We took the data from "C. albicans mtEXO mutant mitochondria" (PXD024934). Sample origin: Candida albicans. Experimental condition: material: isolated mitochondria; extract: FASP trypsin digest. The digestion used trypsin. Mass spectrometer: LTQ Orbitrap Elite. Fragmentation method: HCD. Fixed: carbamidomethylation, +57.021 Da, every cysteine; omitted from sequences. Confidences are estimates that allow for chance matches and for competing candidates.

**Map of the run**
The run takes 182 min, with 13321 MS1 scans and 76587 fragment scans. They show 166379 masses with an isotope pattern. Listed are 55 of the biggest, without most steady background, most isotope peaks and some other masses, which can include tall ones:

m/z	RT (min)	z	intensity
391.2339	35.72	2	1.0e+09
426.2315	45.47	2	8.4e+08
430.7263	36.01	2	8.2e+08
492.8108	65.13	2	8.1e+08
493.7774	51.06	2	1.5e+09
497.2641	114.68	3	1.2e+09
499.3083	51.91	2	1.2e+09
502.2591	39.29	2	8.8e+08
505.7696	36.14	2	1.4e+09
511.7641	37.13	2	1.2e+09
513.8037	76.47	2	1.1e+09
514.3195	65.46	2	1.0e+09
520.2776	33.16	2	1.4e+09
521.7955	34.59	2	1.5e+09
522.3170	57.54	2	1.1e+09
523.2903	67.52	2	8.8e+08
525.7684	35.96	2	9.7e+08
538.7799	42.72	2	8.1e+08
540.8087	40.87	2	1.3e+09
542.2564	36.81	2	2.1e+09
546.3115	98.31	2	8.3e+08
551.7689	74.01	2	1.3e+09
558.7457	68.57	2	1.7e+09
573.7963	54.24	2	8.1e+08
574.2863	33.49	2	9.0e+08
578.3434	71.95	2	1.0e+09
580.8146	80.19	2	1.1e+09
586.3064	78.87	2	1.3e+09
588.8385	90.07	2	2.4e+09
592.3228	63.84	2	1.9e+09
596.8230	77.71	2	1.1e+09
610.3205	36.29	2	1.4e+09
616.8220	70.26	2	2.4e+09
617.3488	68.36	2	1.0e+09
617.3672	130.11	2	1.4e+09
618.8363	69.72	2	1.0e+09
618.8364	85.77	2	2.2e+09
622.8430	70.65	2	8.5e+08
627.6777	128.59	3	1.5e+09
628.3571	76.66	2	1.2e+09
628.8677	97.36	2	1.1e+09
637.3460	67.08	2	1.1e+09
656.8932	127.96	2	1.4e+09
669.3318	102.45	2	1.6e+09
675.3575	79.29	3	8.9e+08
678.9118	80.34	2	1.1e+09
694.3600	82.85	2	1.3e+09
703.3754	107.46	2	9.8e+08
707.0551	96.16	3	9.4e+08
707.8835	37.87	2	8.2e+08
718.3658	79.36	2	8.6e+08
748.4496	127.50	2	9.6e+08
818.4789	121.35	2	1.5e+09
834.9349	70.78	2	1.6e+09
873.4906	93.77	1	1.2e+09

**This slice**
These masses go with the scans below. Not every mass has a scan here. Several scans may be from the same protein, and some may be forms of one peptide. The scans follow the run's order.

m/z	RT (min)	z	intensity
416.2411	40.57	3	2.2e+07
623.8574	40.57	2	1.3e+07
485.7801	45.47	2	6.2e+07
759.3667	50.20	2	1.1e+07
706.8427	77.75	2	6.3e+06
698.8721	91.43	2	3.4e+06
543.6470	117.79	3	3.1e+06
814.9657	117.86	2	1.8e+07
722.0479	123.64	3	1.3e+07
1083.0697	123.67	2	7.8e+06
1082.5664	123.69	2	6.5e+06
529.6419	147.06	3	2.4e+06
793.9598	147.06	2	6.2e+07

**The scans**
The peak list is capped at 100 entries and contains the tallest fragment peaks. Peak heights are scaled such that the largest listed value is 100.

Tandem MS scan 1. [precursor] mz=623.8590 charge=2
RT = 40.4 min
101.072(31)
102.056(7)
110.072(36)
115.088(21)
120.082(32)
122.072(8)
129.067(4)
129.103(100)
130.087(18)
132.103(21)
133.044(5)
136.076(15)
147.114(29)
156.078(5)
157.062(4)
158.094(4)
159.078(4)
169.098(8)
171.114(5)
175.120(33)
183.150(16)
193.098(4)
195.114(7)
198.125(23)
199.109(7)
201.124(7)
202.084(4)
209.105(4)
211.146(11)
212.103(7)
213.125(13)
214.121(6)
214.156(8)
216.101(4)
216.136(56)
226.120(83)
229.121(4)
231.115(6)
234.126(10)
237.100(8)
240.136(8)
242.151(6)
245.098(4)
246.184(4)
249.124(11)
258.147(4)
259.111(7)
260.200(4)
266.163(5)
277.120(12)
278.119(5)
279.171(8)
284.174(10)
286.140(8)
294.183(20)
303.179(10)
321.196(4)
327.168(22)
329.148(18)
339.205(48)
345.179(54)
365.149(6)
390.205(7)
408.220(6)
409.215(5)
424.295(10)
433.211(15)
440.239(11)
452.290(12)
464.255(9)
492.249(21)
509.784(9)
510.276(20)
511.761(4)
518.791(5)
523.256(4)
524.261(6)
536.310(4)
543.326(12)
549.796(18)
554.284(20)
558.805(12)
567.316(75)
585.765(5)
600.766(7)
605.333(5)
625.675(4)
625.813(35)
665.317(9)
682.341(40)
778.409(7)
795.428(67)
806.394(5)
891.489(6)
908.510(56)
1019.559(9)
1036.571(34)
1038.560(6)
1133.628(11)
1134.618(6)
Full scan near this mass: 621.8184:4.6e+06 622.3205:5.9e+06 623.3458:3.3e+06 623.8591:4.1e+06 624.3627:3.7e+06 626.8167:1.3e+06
Candidate: IPQIIQNHQR
ID confidence: 99%
Peak annotations: imm(Q) 101.072; imm(H) 110.072; y1-NH3 158.094; y1 175.120; a2 183.150; b2 211.146; y2 303.179; b3-H2O 321.196; b3 339.205; a4 424.295; y3 440.239; b4 452.290; b8-NH3++ 464.255; y8-NH3++ 510.276; y8++ 518.791; y4 554.284; y9-NH3++ 558.805; y9++ 567.316; y5-NH3 665.317; y5 682.341; y6 795.428; y7-NH3 891.489; y7 908.510; y8 1036.571; y9 1133.628

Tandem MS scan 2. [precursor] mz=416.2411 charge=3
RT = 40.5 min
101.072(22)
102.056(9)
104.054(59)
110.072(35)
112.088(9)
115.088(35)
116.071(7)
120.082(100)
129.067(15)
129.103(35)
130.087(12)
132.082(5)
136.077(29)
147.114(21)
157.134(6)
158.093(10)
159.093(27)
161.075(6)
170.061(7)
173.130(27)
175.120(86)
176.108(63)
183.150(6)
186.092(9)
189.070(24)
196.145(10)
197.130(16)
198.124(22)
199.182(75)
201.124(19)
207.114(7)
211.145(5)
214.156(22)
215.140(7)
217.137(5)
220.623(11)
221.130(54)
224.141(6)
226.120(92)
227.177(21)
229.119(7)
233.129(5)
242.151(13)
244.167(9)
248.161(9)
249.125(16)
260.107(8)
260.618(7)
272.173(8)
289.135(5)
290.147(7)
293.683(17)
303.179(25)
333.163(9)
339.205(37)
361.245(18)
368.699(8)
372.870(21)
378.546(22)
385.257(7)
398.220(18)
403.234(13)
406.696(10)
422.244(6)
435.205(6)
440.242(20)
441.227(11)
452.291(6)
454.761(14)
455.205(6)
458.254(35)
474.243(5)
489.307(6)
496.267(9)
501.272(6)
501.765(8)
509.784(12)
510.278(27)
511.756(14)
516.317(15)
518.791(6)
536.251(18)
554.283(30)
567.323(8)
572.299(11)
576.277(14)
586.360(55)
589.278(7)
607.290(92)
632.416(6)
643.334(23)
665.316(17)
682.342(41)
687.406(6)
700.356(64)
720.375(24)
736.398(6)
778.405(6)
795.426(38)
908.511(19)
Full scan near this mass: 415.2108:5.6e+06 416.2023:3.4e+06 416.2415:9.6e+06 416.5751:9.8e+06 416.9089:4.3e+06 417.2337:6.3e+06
Same neutral mass as scan 1, in a different charge state and at about the same time. Shared peaks include that scan's y1, y2, y3, y4, y5, y6, y7 and y8++.
Candidate: IPQIIQNHQR
ID confidence: 99%
Peak annotations: imm(Q) 101.072; imm(H) 110.072; imm(R-NH3) 112.088; y1-NH3 158.093; y1 175.120; a2 183.150; b2 211.145; y3++ 220.623; y2 303.179; y5-NH3++ 333.163; b3 339.205; y9+++ 378.546; y6++ 398.220; y3 440.242; b4 452.291; y7++ 454.761; y8-NH3++ 510.278; y8++ 518.791; y4 554.283; y5-NH3 665.316; y5 682.342; y6-NH3 778.405; y6 795.426; y7 908.511

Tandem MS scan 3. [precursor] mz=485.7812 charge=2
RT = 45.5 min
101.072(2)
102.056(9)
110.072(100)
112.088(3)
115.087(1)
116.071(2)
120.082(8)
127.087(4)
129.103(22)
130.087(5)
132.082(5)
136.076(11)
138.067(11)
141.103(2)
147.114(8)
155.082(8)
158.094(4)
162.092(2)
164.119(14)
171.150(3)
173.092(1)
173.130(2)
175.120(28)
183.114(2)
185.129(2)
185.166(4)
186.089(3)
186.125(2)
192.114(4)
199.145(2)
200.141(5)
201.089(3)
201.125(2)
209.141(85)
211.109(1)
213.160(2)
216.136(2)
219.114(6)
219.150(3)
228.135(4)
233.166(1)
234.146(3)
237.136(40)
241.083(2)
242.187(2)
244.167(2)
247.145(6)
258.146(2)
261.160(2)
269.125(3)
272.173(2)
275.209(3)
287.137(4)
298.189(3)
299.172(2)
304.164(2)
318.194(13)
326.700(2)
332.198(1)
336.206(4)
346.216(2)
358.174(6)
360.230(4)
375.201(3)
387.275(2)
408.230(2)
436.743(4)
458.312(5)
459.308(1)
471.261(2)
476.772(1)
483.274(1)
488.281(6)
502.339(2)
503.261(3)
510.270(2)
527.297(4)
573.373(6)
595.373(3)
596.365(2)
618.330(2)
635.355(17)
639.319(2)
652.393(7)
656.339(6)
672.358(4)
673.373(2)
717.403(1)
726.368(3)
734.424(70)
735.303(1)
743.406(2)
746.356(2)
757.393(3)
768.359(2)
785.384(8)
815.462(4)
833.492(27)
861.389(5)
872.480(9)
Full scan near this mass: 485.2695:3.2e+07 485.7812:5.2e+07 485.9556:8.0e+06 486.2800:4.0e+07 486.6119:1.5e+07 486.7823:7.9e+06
Candidate: HVVFLAER
ID confidence: 99%
Peak annotations: imm(E) 102.056; imm(H) 110.072; imm(R-NH3) 112.088; imm(F) 120.082; y1-NH3 158.094; internal VV-CO 171.150; internal AE-CO 173.092; y1 175.120; internal LA 185.129; internal VV 199.145; internal AE 201.089; a2 209.141; internal VF-CO 219.150; internal FL-CO 233.166; b2 237.136; internal VF 247.145; internal FL 261.160; y2-NH3 287.137; y2 304.164; b3-H2O 318.194; internal FLA 332.198; b3 336.206; internal VVF 346.216; y3-NH3 358.174; internal VFL 360.230; y3 375.201; y4-NH3 471.261; precursor-H2O++ 476.772; b4 483.274; y4 488.281; b5 596.365; y5-NH3 618.330; y5 635.355; y6-NH3 717.403; y6 734.424; y7 833.492

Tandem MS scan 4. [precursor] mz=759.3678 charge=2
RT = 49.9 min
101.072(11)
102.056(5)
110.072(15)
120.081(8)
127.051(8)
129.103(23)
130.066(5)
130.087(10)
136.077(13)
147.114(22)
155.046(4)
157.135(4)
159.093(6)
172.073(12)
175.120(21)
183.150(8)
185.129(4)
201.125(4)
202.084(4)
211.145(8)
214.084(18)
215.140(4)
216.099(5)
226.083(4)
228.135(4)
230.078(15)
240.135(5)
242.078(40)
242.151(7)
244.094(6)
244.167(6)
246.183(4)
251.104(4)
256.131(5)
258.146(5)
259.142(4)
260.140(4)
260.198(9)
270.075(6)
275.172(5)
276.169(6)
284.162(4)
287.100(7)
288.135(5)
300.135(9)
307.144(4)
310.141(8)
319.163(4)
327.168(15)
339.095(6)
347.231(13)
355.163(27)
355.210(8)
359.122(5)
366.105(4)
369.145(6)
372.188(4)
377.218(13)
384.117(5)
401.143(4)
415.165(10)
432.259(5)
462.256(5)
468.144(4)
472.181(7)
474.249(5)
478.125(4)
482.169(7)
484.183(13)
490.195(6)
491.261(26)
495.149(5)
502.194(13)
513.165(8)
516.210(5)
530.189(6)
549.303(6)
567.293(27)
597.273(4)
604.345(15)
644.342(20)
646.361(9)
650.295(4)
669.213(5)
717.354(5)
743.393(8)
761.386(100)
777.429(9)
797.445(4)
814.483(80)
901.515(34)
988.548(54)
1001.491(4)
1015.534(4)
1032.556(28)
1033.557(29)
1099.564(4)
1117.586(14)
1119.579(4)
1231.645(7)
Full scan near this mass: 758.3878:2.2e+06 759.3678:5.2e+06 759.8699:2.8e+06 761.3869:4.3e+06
Candidate: GNDNESSPLLNTTR
ID confidence: 99%
Peak annotations: imm(E) 102.056; b2-NH3 155.046; b2 172.073; y1 175.120; y2-NH3 259.142; b3-NH3 270.075; y2 276.169; b3 287.100; internal DNE 359.122; y3 377.218; b4-NH3 384.117; b4 401.143; y4 491.261; a5 502.194; b5-NH3 513.165; b5 530.189; y5 604.345; y7 814.483; y8 901.515; y9 988.548; y10 1117.586; y11 1231.645

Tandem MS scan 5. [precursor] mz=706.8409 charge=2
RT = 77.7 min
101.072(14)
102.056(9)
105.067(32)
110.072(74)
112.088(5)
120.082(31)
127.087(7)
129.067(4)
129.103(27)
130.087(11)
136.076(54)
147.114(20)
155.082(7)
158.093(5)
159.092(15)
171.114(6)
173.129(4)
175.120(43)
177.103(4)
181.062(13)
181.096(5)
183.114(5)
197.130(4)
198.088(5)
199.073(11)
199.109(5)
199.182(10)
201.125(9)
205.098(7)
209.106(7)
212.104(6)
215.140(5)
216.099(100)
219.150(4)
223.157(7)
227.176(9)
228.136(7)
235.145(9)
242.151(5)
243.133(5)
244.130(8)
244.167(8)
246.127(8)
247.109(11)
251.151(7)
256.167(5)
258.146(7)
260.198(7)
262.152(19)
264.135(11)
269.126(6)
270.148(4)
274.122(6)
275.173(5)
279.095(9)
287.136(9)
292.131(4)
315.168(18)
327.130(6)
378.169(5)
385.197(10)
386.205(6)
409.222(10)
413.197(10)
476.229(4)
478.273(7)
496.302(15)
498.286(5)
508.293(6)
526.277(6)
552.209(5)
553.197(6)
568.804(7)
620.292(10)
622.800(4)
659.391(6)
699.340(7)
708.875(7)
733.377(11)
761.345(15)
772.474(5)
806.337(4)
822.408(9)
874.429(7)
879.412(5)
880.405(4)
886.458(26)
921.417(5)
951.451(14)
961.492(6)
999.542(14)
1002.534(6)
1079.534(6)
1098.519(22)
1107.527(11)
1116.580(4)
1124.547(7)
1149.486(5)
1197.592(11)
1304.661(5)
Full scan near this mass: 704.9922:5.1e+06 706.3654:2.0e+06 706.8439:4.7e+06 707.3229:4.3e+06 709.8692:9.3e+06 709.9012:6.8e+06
Candidate: SQVFEDTQSMLK
ID confidence: 99%
Peak annotations: imm(Q) 101.072; imm(E) 102.056; imm(F) 120.082; y1-H2O 129.103; y1-NH3 130.087; y1 147.114; b2-H2O 198.088; b2-NH3 199.073; b2 216.099; y2 260.198; b3 315.168; y8++ 476.229; y4 478.273; y7 822.408; y8 951.451; y9 1098.519; y10 1197.592

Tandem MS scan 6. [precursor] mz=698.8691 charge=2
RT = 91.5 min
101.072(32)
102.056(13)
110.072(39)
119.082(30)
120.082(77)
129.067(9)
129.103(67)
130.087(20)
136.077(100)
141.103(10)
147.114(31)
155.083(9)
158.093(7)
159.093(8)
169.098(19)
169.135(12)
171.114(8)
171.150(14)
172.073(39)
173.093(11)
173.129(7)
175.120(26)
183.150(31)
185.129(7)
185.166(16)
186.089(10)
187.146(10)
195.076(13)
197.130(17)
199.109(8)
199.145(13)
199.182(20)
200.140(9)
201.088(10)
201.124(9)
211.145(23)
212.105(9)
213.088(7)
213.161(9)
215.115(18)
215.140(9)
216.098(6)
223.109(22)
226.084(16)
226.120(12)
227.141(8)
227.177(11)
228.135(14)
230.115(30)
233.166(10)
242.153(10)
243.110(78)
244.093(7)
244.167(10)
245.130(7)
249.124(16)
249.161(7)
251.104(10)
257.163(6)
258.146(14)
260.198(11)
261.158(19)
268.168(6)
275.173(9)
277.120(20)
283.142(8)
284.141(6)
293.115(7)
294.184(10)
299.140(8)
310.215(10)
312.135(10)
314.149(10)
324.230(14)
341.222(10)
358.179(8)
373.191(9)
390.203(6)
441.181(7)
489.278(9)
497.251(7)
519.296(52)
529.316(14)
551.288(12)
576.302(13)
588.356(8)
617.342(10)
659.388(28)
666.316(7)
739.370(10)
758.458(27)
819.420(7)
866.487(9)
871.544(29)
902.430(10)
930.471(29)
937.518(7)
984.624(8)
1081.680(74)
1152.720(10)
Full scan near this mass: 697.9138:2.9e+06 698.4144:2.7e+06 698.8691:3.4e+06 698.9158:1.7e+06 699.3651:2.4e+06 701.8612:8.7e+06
Candidate: TQQTASFLPFQK selected as M+1
ID confidence: 90%
Peak annotations: imm(Q) 101.072; imm(F) 120.082; y1-H2O 129.103; y1-NH3 130.087; y1 147.114; b2-H2O 212.105; b2-NH3 213.088; b2 230.115; y2-H2O 257.163; y2-NH3 258.146; y2 275.173; y4 519.296; y7 866.487; y8 937.518

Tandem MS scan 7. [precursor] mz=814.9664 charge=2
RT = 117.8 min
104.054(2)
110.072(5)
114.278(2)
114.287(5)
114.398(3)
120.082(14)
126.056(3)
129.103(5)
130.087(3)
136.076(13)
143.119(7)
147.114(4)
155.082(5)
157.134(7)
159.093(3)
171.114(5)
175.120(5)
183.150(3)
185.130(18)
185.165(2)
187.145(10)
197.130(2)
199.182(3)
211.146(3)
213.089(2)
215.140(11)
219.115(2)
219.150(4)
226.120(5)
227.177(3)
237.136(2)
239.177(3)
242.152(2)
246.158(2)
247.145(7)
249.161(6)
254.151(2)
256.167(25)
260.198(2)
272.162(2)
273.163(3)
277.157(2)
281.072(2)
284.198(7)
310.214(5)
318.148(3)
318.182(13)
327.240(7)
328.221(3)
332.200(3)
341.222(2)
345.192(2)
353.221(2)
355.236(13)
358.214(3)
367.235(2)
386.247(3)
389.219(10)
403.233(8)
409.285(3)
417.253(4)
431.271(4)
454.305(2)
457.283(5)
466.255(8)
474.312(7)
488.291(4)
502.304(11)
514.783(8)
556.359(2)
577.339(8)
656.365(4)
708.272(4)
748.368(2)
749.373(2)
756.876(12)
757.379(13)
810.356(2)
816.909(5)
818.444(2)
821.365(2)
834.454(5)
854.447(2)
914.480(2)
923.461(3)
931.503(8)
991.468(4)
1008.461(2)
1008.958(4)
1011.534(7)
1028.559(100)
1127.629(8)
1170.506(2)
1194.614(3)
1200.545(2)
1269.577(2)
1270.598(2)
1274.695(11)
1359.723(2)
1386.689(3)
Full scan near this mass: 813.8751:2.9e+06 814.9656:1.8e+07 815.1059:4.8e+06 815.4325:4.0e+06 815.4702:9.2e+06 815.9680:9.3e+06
Candidate: ALAVFVPPPSLQAYR
ID confidence: 99%
Peak annotations: imm(F) 120.082; imm(Y) 136.076; internal AV-CO 143.119; a2 157.134; internal AV 171.114; y1 175.120; b2 185.130; internal VP 197.130; internal VF-CO 219.150; internal LQ 242.152; internal VF 247.145; b3 256.167; internal LAV 284.198; internal AVF 318.182; a4 327.240; b4 355.236; internal AVFV 417.253; internal LAVF 431.271; y8++ 466.255; a5 474.312; b5 502.304; y9++ 514.783; y7 834.454; y8-NH3 914.480; y8 931.503; y9-NH3 1011.534; y9 1028.559; y10 1127.629; y11 1274.695

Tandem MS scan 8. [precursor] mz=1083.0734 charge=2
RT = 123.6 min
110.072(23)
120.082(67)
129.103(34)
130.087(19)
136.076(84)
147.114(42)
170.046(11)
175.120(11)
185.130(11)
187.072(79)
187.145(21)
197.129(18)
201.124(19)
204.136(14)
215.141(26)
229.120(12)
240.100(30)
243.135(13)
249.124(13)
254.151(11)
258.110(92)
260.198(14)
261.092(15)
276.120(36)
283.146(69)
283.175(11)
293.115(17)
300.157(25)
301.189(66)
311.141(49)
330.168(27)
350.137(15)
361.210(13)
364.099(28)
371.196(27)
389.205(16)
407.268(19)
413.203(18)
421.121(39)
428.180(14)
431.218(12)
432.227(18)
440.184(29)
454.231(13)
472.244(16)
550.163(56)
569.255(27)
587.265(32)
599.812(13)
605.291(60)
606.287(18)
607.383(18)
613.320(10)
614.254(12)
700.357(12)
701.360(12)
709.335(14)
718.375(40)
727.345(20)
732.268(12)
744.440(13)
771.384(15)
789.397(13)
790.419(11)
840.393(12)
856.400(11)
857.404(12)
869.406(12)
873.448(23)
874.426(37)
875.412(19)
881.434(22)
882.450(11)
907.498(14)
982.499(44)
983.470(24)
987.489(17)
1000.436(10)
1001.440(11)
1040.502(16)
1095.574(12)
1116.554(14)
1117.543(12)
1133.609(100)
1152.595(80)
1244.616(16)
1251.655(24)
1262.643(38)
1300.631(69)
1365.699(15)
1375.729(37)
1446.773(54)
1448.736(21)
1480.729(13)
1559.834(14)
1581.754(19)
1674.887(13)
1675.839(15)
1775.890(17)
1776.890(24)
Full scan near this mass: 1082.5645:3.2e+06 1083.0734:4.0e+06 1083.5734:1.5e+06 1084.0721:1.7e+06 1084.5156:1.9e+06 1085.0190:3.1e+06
Candidate: SSTLTDIALEPEYHSIFIK selected as M+1
ID confidence: 99%
Peak annotations: imm(H) 110.072; imm(F) 120.082; y1-H2O 129.103; y1-NH3 130.087; imm(Y) 136.076; y1 147.114; b3-H2O 258.110; y2 260.198; b3 276.120; internal DIA 300.157; internal LTD 330.168; a4 361.210; b4-H2O 371.196; b4 389.205; y3 407.268; internal TLTD 431.218; b5-H2O 472.244; b6-H2O 587.265; y5 607.383; b7-H2O 700.357; b7-H2O iso1 701.360; b7 718.375; internal PEYHSI 727.345; y6 744.440; b8-H2O 771.384; b8 789.397; y7 907.498; y9-NH3 1116.554; y9 1133.609; y10-H2O 1244.616; y10 1262.643; y11 1375.729; y12 1446.773; y13 1559.834; y14 1674.887; y15 1775.890; y15 iso1 1776.890

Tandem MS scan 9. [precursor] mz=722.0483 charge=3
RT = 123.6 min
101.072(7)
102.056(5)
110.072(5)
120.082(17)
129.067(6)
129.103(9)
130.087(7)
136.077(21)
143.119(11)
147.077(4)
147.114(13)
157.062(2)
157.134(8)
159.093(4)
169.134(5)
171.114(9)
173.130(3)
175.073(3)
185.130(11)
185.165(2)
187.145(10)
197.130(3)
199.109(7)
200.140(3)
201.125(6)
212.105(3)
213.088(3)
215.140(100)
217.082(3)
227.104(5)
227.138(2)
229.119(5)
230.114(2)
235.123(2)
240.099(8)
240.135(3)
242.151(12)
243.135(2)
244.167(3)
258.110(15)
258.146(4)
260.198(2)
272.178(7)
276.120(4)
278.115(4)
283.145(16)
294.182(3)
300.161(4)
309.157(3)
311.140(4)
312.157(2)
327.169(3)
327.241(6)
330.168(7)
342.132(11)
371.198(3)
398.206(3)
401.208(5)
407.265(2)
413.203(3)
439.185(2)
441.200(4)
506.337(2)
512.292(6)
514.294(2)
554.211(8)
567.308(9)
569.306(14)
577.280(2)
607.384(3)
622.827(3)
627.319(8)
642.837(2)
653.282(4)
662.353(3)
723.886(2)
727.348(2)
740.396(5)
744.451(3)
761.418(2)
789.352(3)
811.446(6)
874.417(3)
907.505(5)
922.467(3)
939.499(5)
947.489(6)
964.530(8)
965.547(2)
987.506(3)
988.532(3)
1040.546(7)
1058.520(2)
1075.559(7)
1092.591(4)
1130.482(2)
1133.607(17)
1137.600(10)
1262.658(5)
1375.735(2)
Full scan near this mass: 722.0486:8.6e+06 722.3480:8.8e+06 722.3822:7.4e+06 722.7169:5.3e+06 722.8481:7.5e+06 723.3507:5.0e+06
Candidate: SSTLTDIALEPEYHSIFIK
ID confidence: 99%
Peak annotations: imm(E) 102.056; imm(H) 110.072; imm(F) 120.082; y1-H2O 129.103; y1-NH3 130.087; imm(Y) 136.077; a2 147.077; y1 147.114; b2-H2O 157.062; b2 175.073; b3-H2O 258.110; y2 260.198; b3 276.120; internal LTD-H2O 312.157; internal LTD 330.168; b4-H2O 371.198; internal TDIA 401.208; y3 407.265; y9++ 567.308; y5 607.384; y10-H2O++ 622.827; y12++ 723.886; internal PEYHSI 727.348; y6 744.451; y7 907.505; y9 1133.607; y10 1262.658; y11 1375.735

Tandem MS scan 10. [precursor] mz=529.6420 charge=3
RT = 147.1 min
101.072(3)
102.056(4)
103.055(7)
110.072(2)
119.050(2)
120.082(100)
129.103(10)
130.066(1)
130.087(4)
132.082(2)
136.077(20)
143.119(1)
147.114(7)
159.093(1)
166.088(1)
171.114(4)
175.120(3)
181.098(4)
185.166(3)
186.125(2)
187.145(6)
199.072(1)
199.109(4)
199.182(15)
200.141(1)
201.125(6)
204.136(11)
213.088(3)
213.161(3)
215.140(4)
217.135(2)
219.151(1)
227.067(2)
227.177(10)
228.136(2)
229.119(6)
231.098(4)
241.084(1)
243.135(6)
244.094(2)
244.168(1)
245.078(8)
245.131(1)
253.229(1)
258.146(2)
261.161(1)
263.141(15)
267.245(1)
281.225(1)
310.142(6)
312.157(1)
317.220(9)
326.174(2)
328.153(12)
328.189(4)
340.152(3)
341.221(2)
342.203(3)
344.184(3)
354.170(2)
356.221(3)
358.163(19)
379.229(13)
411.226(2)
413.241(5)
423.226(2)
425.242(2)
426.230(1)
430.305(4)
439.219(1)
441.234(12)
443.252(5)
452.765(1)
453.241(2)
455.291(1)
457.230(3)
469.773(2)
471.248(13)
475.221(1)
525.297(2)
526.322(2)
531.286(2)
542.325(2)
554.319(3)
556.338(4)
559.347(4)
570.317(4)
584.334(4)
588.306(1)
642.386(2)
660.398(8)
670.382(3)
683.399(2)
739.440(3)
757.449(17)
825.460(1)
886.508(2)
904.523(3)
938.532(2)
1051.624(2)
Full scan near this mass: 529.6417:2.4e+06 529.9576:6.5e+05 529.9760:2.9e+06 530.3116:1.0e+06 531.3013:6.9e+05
Candidate: ILEDLVFPTEIIGK
ID confidence: 99%
Peak annotations: imm(E) 102.056; imm(F) 120.082; y1-H2O 129.103; y1-NH3 130.087; internal IG-CO 143.119; y1 147.114; internal IG 171.114; internal PT-H2O 181.098; internal LV-CO 185.166; y2-H2O 186.125; internal PT 199.109; a2 199.182; internal DL-CO 201.125; y2 204.136; internal TE-H2O 213.088; internal LV 213.161; internal LE-CO 215.140; internal FP-CO 217.135; internal ED-H2O 227.067; b2 227.177; internal DL 229.119; internal TE 231.098; internal LE 243.135; internal ED 245.078; internal FP 245.131; internal PTE-H2O 310.142; y3 317.220; internal TEI-H2O 326.174; internal PTE 328.153; internal DLV 328.189; internal LED-H2O 340.152; internal TEI 344.184; b3 356.221; internal LED 358.163; y7++ 379.229; internal EIIG 413.241; y4 430.305; internal PTEI 441.234; a4 443.252; y8++ 452.765; b4-H2O 453.241; internal EDLV 457.230; b4 471.248; internal FPTE 475.221; y5-NH3 542.325; internal PTEII 554.319; a5 556.338; y5 559.347; b5 584.334; y6-H2O 642.386; y6 660.398; b6 683.399; y7-H2O 739.440; y7 757.449; y8-H2O 886.508; y8 904.523

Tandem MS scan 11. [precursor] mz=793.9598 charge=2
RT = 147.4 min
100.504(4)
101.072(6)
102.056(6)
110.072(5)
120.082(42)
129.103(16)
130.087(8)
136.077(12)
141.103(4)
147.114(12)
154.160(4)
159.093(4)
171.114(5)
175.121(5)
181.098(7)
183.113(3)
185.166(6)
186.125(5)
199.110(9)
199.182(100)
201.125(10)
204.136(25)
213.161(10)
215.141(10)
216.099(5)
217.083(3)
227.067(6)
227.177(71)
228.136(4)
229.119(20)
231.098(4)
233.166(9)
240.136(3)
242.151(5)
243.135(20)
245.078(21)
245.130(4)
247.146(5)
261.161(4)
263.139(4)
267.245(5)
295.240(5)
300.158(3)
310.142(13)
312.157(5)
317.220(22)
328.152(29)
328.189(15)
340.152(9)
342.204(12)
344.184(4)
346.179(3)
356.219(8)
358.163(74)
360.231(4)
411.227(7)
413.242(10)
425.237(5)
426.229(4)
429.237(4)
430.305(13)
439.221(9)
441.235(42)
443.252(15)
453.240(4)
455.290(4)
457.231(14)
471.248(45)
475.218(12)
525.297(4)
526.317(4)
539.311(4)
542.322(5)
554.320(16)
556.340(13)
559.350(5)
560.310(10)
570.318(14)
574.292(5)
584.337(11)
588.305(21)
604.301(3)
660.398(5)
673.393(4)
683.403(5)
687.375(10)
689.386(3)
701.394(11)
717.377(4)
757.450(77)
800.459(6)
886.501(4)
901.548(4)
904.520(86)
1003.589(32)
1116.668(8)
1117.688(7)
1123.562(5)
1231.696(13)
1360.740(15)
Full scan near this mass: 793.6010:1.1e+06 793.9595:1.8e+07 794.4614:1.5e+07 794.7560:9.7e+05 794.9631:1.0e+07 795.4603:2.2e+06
Same neutral mass as scan 10, in a different charge state and at about the same time. The peaks in common include that scan's y1, y2, y3, y4, y5, y6, y7 and y8.
Candidate: ILEDLVFPTEIIGK
ID confidence: 99%
Peak annotations: imm(E) 102.056; imm(F) 120.082; y1-H2O 129.103; y1-NH3 130.087; y1 147.114; internal IG 171.114; internal PT-H2O 181.098; internal LV-CO 185.166; y2-H2O 186.125; internal PT 199.110; a2 199.182; internal DL-CO 201.125; y2 204.136; internal LV 213.161; internal LE-CO 215.141; internal ED-CO 217.083; internal ED-H2O 227.067; b2 227.177; internal DL 229.119; internal TE 231.098; internal LE 243.135; internal ED 245.078; internal FP 245.130; internal VF 247.146; internal PTE-H2O 310.142; y3 317.220; internal PTE 328.152; internal DLV 328.189; internal LED-H2O 340.152; internal TEI 344.184; internal FPT 346.179; b3 356.219; internal LED 358.163; internal LVF 360.231; internal EIIG 413.242; y4 430.305; internal PTEI 441.235; a4 443.252; b4-H2O 453.240; internal EDLV 457.231; b4 471.248; internal FPTE 475.218; y5-NH3 542.322; internal PTEII 554.320; a5 556.340; y5 559.350; b5 584.337; y6 660.398; b6 683.403; y7 757.450; y8-H2O 886.501; y8 904.520; y9 1003.589; y10 1116.668; y11 1231.696; y12 1360.740

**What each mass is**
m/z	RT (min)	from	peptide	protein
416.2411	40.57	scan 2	IPQIIQNHQR	Uncharacterized protein (Q59YG2)
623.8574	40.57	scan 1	IPQIIQNHQR	Uncharacterized protein (Q59YG2)
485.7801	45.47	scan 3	HVVFLAER	RPS7A
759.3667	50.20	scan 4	GNDNESSPLLNTTR	Uncharacterized protein (Q59YG2)
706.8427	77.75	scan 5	SQVFEDTQSMLK	fructose-2,6-bisphosphate 2-phosphatase (Q5A340)
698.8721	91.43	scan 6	TQQTASFLPFQK selected as M+1	fructose-2,6-bisphosphate 2-phosphatase (Q5A340)
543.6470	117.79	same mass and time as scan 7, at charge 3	ALAVFVPPPSLQAYR	RPS7A
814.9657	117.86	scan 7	ALAVFVPPPSLQAYR	RPS7A
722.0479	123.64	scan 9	SSTLTDIALEPEYHSIFIK	Uncharacterized protein (Q59YG2)
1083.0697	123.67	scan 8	SSTLTDIALEPEYHSIFIK selected as M+1	Uncharacterized protein (Q59YG2)
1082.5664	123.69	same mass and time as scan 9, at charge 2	SSTLTDIALEPEYHSIFIK	Uncharacterized protein (Q59YG2)
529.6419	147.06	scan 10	ILEDLVFPTEIIGK	RPS7A
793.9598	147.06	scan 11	ILEDLVFPTEIIGK	RPS7A

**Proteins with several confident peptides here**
- Scans 1, 2, 4, 8 and 9: 3 peptides of Uncharacterized protein (CAALFM_C209870WA, Q59YG2). These scans cover residues 149-162, 182-200 and 263-272 of its 345 residues.
- Scans 3, 7, 10 and 11: 3 peptides of Small ribosomal subunit protein eS7 (RPS7A, Q5AJ93). These scans cover residues 53-67, 85-92 and 121-134 of its 186 residues.
- Scans 5 and 6: 2 peptides of fructose-2,6-bisphosphate 2-phosphatase (CAALFM_CR08550WA, Q5A340). These scans cover residues 27-38 and 175-186 of its 342 residues.